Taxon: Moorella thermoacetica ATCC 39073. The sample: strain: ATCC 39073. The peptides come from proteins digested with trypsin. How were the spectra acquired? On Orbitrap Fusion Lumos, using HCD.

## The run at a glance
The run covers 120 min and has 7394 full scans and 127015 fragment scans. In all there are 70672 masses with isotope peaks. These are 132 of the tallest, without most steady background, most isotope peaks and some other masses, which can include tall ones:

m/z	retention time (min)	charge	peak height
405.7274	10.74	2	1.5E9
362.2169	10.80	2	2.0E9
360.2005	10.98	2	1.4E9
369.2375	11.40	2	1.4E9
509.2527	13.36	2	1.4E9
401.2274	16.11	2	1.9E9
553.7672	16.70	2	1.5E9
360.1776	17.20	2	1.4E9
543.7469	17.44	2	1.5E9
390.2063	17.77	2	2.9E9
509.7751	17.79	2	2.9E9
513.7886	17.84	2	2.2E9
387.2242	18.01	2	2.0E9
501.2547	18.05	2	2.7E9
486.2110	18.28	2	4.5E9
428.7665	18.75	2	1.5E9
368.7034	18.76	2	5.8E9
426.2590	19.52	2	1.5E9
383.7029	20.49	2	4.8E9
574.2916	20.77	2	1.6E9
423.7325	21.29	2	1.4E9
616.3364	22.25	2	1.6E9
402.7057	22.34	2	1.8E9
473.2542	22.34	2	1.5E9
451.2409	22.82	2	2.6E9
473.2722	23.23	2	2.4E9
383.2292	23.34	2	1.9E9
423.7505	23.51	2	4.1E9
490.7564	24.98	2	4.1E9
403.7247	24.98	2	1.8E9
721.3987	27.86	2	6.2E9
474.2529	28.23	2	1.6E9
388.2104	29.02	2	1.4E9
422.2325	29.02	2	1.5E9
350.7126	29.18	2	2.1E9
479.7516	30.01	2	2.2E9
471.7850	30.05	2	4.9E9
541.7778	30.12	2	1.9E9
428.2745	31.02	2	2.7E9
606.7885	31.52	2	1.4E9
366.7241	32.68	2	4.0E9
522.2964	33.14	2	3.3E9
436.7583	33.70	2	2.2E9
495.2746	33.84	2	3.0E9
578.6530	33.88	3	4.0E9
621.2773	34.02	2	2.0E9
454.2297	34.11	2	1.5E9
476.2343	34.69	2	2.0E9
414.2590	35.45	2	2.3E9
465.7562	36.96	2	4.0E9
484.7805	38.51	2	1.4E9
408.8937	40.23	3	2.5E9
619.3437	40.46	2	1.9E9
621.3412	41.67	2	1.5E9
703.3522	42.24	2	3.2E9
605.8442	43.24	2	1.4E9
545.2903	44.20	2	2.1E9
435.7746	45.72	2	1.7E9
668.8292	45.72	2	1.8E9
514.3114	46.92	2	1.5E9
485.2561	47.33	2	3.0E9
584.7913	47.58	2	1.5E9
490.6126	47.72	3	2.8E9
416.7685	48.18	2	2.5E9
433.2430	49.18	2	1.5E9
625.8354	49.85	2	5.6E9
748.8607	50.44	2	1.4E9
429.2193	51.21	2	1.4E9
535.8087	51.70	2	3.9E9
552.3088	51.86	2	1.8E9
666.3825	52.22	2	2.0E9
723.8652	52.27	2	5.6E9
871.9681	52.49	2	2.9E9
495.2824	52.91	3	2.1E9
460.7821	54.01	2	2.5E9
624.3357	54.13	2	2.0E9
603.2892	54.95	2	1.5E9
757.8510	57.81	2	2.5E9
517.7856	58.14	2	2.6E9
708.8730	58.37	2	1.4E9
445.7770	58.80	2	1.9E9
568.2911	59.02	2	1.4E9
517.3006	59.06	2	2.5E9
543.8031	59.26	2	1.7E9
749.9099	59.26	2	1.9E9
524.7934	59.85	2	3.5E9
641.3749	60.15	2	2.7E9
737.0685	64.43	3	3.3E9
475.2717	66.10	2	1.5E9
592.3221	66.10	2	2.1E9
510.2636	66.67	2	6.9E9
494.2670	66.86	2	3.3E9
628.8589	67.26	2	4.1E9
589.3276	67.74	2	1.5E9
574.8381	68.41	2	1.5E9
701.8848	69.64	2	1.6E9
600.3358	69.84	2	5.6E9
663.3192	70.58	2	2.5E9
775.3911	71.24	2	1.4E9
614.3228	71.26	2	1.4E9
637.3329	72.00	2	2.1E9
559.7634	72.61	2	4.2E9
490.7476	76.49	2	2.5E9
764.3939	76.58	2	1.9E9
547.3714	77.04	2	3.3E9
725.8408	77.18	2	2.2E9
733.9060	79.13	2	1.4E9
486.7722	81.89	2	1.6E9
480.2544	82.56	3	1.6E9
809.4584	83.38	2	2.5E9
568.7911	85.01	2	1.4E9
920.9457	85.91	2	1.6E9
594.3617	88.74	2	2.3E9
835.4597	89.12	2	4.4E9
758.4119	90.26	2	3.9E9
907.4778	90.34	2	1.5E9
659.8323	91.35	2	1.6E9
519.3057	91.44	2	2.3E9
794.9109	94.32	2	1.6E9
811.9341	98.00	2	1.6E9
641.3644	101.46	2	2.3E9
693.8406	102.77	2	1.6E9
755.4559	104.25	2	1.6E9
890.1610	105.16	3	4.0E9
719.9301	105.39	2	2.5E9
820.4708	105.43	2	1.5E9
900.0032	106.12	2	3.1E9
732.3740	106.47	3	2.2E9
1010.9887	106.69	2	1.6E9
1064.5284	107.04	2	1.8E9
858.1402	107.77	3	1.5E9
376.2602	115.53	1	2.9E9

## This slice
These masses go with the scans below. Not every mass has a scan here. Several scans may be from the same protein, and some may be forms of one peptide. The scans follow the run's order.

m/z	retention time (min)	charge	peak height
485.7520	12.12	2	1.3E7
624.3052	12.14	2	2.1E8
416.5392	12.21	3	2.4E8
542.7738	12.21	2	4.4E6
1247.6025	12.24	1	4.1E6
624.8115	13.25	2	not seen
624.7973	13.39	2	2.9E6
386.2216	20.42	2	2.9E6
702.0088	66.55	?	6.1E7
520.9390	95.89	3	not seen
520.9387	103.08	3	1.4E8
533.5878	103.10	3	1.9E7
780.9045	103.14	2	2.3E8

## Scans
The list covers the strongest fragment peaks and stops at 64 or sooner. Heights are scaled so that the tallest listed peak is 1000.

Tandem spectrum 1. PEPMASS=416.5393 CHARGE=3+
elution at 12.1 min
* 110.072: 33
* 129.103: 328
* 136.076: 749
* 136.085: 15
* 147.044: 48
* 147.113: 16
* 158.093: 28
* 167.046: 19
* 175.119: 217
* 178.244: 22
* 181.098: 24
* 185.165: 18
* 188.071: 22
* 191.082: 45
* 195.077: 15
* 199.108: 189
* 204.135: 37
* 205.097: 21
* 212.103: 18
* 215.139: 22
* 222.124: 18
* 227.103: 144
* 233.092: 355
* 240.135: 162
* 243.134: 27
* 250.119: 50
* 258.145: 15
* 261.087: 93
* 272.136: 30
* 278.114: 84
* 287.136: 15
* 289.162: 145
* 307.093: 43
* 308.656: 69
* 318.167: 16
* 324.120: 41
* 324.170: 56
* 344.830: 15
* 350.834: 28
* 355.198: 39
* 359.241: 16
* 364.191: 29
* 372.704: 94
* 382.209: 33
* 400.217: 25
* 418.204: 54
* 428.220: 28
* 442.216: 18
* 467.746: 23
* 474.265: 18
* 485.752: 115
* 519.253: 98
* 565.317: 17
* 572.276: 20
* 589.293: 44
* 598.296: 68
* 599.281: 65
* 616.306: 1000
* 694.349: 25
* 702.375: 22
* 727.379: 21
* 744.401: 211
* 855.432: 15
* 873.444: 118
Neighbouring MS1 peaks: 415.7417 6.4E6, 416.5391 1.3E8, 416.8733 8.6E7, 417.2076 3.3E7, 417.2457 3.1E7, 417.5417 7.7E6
Interpretation: YNPEKPTENR (99%)
Ions assigned: 175.12 y1 +R, 289.16 y2 +N, 418.20 y3 +E, 519.25 y4 +T, 616.31 y5 +P, 308.66 y5^2, 744.40 y6 +K, 372.70 y6^2, 873.44 y7 +E, 485.75 y8^2 +P, 324.17 y8^3, 278.11 b2 +YN, 158.09 y1-17, 272.14 y2-17, 598.30 y5-18, 599.28 y5-17, 727.38 y6-17, 364.19 y6-17^2, 855.43 y7-18, 428.22 y7-18^2, 261.09 b2-17, 250.12 a2, 181.10 int. PT-18, 199.11 int. PT, 212.10 int. NP, 227.10 int. PE, 240.14 int. EK-18, 258.15 int. EK, 355.20 int. PEK, 136.08 Y immonium
Probable co-eluting peptide: KIDDIAR, charge 2, m/z 415.74; its peaks: 359.24 y3, 474.27 y4, 589.29 y5, 702.38 y6

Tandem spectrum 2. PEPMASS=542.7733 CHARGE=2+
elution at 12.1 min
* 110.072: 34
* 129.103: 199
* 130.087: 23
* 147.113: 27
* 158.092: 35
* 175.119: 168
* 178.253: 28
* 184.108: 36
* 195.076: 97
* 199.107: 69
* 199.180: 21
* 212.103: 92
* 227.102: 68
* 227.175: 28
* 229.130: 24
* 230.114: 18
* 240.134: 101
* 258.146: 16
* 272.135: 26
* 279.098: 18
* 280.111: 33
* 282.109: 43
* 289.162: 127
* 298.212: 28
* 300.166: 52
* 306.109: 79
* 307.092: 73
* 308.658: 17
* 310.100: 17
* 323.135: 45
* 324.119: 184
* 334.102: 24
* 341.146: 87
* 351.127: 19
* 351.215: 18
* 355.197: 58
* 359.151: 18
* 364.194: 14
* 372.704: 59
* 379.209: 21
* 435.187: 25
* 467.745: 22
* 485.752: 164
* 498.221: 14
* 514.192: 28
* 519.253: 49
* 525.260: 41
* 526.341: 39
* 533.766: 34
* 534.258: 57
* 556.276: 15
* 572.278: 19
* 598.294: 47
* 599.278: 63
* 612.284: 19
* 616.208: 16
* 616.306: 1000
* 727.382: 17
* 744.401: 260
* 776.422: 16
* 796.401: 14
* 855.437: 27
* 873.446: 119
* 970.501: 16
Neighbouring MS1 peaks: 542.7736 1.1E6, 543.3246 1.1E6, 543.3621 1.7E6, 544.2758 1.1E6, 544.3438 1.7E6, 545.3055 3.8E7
Against scan 1, this peptide measures about 163.06 Da lighter. The two peak together, so the shorter may have broken off the longer in the ion source. The peaks in common include scan 1's y2, y4, y5, y5^2, y6, y6^2, y7 and y8^2.
Interpretation: NPEKPTENR (99%)
Ions assigned: 175.12 y1 +R, 289.16 y2 +N, 519.25 y4 +TE, 616.31 y5 +P, 308.66 y5^2, 744.40 y6 +K, 372.70 y6^2, 873.45 y7 +E, 970.50 y8 +P, 485.75 y8^2, 212.10 b2 +NP, 341.15 b3 +E, 158.09 y1-17, 272.14 y2-17, 598.29 y5-18, 599.28 y5-17, 727.38 y6-17, 364.19 y6-17^2, 855.44 y7-18, 195.08 b2-17, 323.14 b3-18, 324.12 b3-17, 184.11 a2, 533.77 parent-18^2, 534.26 parent-17^2, 199.11 int. PT, 227.10 int. PE, 240.13 int. EK-18, 258.15 int. EK, 355.20 int. PEK

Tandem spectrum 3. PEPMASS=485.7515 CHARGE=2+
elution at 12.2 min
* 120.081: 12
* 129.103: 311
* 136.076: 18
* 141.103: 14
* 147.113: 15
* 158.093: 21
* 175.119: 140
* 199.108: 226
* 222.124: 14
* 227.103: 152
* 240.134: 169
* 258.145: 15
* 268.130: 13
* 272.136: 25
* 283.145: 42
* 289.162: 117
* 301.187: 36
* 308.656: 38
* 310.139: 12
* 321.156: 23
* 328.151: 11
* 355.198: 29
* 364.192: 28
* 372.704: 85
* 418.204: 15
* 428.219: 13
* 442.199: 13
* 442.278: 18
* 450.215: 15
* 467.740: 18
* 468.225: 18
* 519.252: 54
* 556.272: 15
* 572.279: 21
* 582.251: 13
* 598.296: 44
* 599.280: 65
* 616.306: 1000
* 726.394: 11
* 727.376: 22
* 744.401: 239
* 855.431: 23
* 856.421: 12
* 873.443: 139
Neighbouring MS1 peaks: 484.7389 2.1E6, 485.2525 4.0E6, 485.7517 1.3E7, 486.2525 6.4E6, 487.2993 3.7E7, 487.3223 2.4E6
Against scan 2, this peptide measures about 114.04 Da lighter. The peaks in common include scan 2's y1, y2, y4, y5, y5^2, y6, y6^2 and y7. Moved by the same mass: that scan's b3 to 227.10 (b2 here).
Interpretation: PEKPTENR (99%)
Ions assigned: 175.12 y1 +R, 289.16 y2 +N, 418.20 y3 +E, 519.25 y4 +T, 616.31 y5 +P, 308.66 y5^2, 744.40 y6 +K, 372.70 y6^2, 873.44 y7 +E, 227.10 b2 +PE, 355.20 b3 +K, 158.09 y1-17, 272.14 y2-17, 598.30 y5-18, 599.28 y5-17, 726.39 y6-18, 727.38 y6-17, 364.19 y6-17^2, 855.43 y7-18, 856.42 y7-17, 428.22 y7-18^2, 199.11 a2, 240.13 int. EK-18, 258.15 int. EK, 310.14 int. PTE-18, 328.15 int. PTE

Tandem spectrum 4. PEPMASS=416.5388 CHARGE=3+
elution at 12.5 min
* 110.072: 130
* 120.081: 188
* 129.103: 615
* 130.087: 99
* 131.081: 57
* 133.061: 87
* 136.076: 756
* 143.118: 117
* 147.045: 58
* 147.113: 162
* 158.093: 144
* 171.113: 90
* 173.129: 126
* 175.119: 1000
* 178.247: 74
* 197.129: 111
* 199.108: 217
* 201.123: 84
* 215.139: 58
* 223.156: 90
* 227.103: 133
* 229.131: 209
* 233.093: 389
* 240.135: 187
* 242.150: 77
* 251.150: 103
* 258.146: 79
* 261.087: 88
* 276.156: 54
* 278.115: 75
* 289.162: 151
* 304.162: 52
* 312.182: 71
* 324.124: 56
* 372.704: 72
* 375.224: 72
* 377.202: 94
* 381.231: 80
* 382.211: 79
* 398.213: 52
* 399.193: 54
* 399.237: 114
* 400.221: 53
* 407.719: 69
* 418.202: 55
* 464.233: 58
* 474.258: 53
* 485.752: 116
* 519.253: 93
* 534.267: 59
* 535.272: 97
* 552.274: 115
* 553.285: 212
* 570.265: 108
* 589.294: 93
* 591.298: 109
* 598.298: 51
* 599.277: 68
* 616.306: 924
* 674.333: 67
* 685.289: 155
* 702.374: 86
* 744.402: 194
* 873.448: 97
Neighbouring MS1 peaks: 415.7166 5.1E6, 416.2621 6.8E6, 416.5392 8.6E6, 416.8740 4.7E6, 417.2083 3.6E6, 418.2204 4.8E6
The same precursor as scan 1 and at about the same time. The peaks in common include that scan's y2, y3, y4, y5, y6, y6^2, y7 and y8^2.
Interpretation: YNPEKPTENR (99%)
Ions assigned: 175.12 y1 +R, 289.16 y2 +N, 418.20 y3 +E, 519.25 y4 +T, 616.31 y5 +P, 744.40 y6 +K, 372.70 y6^2, 873.45 y7 +E, 485.75 y8^2 +P, 278.12 b2 +YN, 158.09 y1-17, 598.30 y5-18, 599.28 y5-17, 261.09 b2-17, 171.11 int. PT-28, 199.11 int. PT, 227.10 int. PE, 240.14 int. EK-18, 258.15 int. EK, 136.08 Y immonium

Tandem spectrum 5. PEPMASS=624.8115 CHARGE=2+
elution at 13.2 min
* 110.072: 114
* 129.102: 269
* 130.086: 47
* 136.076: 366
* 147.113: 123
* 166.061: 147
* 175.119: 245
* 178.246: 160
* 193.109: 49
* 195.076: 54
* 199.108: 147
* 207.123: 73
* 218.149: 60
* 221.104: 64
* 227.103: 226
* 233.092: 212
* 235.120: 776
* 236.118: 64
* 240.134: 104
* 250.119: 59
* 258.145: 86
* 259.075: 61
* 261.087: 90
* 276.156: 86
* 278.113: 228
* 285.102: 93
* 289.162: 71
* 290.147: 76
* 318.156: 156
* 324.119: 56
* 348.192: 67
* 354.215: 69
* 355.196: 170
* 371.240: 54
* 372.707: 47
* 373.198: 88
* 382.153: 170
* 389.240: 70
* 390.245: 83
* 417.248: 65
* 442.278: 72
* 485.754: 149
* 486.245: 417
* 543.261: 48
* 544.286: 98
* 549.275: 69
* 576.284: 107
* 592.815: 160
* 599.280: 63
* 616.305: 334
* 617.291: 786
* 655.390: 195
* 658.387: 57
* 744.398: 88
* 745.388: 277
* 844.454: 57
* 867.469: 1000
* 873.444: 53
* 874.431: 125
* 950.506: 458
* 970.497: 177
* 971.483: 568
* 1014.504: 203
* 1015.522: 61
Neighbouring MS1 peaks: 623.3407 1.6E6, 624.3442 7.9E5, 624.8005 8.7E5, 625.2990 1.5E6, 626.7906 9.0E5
Interpretation: YNPEKPTEN(deam)R (60%); YNPEKPTENR isolated at M+1 (30%)
The 1 Da shift has two readings: isotope or deamidation.
Ions assigned for the first candidate: 175.12 y1 +R, 290.15 y2 +N(deam), 617.29 y5 +PTE, 745.39 y6 +K, 373.20 y6^2, 874.43 y7 +E, 971.48 y8 +P, 486.25 y8^2, 543.26 y9^2 +N, 278.11 b2 +YN, 599.28 y5-18, 261.09 b2-17, 250.12 a2, 355.20 int. PEK, 136.08 Y immonium
Probable co-eluting peptide: PHM(ox)PDNVAPVR, charge 2, m/z 624.81; its peaks: 235.12 b2, 371.24 y3, 382.15 b3, 442.28 y4, 655.39 y6, 867.47 y8, 1014.50 y9

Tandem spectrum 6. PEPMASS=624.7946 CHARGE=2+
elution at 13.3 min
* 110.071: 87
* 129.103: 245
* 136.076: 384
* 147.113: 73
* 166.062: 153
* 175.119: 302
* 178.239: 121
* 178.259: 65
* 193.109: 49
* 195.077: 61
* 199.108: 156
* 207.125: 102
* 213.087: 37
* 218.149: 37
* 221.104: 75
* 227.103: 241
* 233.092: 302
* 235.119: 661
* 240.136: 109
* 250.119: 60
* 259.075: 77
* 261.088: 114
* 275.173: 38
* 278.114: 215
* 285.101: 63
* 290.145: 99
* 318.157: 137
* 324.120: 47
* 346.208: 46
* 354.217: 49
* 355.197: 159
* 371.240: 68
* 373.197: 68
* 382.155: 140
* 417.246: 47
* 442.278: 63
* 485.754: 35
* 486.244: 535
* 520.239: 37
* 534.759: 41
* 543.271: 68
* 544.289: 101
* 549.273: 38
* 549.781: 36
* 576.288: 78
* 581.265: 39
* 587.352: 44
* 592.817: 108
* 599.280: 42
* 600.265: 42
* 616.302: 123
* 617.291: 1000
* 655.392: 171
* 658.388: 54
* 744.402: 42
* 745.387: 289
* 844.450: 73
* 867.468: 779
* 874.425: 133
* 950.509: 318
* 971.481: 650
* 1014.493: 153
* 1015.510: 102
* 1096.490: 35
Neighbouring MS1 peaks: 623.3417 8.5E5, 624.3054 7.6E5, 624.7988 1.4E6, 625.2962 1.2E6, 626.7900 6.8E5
Against scan 1, the neutral mass is about 0.98 Da heavier. Shared peaks include scan 1's b2 and y1. Shifted by that mass, divided by the ion's charge: that scan's y2 to 290.15, y4 to 520.24, y5 to 617.29, y6 to 745.39, y6^2 to 373.20.
Interpretation: YNPEKPTEN(deam)R (99%)
Ions assigned: 175.12 y1 +R, 290.15 y2 +N(deam), 520.24 y4 +TE, 617.29 y5 +P, 745.39 y6 +K, 373.20 y6^2, 874.43 y7 +E, 971.48 y8 +P, 486.24 y8^2, 543.27 y9^2 +N, 278.11 b2 +YN, 599.28 y5-18, 600.27 y5-17, 261.09 b2-17, 250.12 a2, 199.11 int. PT, 227.10 int. PE, 355.20 int. PEK, 136.08 Y immonium

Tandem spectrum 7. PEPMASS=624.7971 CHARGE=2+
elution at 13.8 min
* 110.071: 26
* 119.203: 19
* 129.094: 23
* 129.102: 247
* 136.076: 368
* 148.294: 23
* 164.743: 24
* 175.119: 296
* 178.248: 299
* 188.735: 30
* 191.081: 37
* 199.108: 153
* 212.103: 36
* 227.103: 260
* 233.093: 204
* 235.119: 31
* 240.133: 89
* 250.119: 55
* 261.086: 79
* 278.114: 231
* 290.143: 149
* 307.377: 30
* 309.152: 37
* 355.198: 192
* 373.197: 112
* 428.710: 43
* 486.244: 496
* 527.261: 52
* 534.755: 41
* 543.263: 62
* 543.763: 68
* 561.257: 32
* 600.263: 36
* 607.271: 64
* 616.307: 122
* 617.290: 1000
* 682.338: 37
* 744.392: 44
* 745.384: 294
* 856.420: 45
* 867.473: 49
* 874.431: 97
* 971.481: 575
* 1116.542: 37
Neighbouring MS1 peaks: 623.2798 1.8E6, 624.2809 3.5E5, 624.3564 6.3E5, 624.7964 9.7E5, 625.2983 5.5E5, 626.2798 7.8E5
The same precursor as scan 6 and at about the same time. The peaks in common include that scan's y2, y5, y6, y6^2, y7, y8, y8^2 and y9^2.
Interpretation: YNPEKPTEN(deam)R (98%)
Ions assigned: 175.12 y1 +R, 290.14 y2 +N(deam), 617.29 y5 +PTE, 309.15 y5^2, 745.38 y6 +K, 373.20 y6^2, 874.43 y7 +E, 971.48 y8 +P, 486.24 y8^2, 543.26 y9^2 +N, 278.11 b2 +YN, 600.26 y5-17, 856.42 y7-18, 428.71 y7-18^2, 534.76 y9-17^2, 261.09 b2-17, 250.12 a2, 199.11 int. PT, 212.10 int. NP, 227.10 int. PE, 355.20 int. PEK, 682.34 int. PEKPTE, 136.08 Y immonium, 543.76 y9^2 M+1

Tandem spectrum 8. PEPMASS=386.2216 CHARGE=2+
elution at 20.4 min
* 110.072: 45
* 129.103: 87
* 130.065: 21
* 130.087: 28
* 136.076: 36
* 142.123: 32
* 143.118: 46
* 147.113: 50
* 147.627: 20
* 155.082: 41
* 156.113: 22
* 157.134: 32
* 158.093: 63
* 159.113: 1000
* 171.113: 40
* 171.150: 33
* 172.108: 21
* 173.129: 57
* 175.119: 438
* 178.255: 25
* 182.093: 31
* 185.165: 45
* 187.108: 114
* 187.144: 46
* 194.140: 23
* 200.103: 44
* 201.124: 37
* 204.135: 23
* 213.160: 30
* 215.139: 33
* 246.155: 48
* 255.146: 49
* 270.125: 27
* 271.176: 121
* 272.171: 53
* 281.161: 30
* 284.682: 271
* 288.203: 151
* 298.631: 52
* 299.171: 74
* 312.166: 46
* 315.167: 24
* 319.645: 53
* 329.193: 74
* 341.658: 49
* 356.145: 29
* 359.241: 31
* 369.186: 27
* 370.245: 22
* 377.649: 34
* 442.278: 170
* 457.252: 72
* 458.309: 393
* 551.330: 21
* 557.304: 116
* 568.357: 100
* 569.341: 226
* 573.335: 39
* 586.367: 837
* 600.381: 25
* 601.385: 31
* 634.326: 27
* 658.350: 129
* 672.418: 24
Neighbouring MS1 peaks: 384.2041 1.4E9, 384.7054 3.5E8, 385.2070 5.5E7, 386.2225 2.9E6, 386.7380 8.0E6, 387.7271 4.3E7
Interpretation: ITDIGPR (99%)
Ions assigned: 175.12 y1 +R, 272.17 y2 +P, 329.19 y3 +G, 442.28 y4 +I, 557.30 y5 +D, 658.35 y6 +T, 215.14 b2 +IT, 158.09 y1-17, 255.15 y2-17, 312.17 y3-17, 187.14 a2

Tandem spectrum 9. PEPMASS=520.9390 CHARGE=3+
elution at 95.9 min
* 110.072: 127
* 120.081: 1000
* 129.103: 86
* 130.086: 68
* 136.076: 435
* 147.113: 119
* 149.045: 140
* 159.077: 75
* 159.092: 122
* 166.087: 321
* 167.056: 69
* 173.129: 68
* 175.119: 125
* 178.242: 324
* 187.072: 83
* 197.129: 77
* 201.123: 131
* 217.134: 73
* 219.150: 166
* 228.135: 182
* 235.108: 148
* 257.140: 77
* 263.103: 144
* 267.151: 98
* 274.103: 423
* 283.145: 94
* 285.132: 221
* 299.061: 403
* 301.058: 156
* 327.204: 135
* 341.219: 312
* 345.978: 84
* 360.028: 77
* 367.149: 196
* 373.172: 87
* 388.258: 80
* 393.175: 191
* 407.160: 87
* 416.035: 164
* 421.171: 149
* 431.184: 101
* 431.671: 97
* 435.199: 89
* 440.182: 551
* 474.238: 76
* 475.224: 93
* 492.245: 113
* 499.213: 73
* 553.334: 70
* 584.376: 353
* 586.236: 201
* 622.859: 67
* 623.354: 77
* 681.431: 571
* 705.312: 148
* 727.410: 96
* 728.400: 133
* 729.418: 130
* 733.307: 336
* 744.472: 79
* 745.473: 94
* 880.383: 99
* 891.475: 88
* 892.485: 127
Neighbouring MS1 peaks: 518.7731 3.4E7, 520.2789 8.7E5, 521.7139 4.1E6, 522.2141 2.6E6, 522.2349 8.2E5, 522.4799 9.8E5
Interpretation: HFWDFFPPVIQK (99%)
Ions assigned: 147.11 y1 +K, 388.26 y3 +IQ, 584.38 y5 +PV, 681.43 y6 +P, 341.22 y6^2, 285.13 b2 +HF, 586.24 b4 +WD, 733.31 b5 +F, 880.38 b6 +F, 129.10 y1-18, 130.09 y1-17, 257.14 a2, 705.31 a5, 110.07 H immonium, 120.08 F immonium, 159.09 W immonium

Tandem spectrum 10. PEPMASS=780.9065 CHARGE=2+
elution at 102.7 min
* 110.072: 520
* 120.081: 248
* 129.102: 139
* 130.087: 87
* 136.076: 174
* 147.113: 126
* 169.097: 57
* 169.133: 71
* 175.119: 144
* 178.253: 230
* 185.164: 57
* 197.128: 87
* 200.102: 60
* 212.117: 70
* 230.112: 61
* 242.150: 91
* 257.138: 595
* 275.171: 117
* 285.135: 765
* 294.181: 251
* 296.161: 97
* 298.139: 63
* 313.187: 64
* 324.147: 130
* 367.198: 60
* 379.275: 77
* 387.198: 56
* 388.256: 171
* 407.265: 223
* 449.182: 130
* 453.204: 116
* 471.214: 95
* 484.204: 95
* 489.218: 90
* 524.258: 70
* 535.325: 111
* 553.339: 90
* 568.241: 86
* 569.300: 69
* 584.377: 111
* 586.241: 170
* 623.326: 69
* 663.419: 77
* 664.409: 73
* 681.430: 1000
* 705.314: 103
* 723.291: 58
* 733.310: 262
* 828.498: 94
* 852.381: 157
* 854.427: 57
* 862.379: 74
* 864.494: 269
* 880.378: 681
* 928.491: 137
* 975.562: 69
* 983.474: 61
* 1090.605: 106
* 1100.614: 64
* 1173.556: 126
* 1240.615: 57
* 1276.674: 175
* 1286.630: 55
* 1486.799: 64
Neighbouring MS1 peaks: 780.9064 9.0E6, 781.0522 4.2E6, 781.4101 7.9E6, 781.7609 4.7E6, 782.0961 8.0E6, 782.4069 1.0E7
Same neutral mass as scan 9, at another charge, but 7 min later. Recurring here: scan 9's b2, b4, b5, b6, y1, y3, y5 and y6.
Interpretation: HFWDFFPPVIQK (99%)
Ions assigned: 147.11 y1 +K, 275.17 y2 +Q, 388.26 y3 +I, 584.38 y5 +PV, 681.43 y6 +P, 828.50 y7 +F, 975.56 y8 +F, 1276.67 y10 +WD, 285.14 b2 +HF, 471.21 b3 +W, 586.24 b4 +D, 733.31 b5 +F, 880.38 b6 +F, 489.22 b7^2 +P, 1173.56 b9 +PV, 1286.63 b10 +I, 129.10 y1-18, 130.09 y1-17, 664.41 y6-17, 453.20 b3-18, 257.14 a2, 705.31 a5, 852.38 a6, 169.13 int. PV-28, 197.13 int. PV, 242.15 int. IQ, 294.18 int. PPV, 407.27 int. PPVI, 449.18 int. FWD, 535.33 int. PPVIQ, 110.07 H immonium, 120.08 F immonium

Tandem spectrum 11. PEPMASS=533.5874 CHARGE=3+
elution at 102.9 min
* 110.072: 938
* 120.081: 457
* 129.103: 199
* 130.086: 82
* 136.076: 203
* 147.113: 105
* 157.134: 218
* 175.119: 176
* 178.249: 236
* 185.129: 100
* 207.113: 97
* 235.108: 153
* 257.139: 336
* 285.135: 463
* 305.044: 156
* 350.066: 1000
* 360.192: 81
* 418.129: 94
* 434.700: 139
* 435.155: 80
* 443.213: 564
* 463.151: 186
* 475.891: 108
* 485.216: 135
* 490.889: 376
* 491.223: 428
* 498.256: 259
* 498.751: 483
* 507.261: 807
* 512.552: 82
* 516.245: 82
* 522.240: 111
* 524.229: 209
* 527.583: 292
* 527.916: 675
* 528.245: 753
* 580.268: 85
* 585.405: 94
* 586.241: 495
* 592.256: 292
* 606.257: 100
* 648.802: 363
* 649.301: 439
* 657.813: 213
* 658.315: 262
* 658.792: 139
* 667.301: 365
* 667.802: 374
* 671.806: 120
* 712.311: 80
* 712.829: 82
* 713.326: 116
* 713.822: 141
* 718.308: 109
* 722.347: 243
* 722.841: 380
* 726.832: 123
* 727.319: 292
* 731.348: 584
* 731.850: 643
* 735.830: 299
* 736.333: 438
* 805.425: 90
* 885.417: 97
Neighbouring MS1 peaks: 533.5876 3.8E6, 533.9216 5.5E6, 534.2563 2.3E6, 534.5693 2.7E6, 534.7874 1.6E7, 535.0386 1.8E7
Interpretation: none found

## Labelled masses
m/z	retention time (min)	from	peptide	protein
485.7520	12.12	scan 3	PEKPTENR	Dissimilatory sulfite reductase beta subunit (Q2RI33)
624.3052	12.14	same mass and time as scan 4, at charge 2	YNPEKPTENR	Dissimilatory sulfite reductase beta subunit (Q2RI33)
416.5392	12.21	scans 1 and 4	YNPEKPTENR	Dissimilatory sulfite reductase beta subunit (Q2RI33)
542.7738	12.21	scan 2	NPEKPTENR	Dissimilatory sulfite reductase beta subunit (Q2RI33)
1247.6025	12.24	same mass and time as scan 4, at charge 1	YNPEKPTENR	Dissimilatory sulfite reductase beta subunit (Q2RI33)
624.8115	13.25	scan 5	YNPEKPTEN(deam)R (uncertain)	Dissimilatory sulfite reductase beta subunit (Q2RI33)
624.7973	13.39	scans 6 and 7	YNPEKPTEN(deam)R	Dissimilatory sulfite reductase beta subunit (Q2RI33)
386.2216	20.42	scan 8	ITDIGPR	Dissimilatory sulfite reductase beta subunit (Q2RI33)
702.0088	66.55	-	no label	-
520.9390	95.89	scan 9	HFWDFFPPVIQK	Dissimilatory sulfite reductase beta subunit (Q2RI33)
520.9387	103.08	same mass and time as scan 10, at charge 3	HFWDFFPPVIQK	Dissimilatory sulfite reductase beta subunit (Q2RI33)
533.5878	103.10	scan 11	no label	-
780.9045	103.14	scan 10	HFWDFFPPVIQK	Dissimilatory sulfite reductase beta subunit (Q2RI33)

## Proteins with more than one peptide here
- Scans 1, 2, 3, 4, 5, 6, 7, 8, 9 and 10: 5 peptides of Dissimilatory sulfite reductase beta subunit (Moth_1600, Q2RI33). These scans cover residues 11-39 of its 395 residues.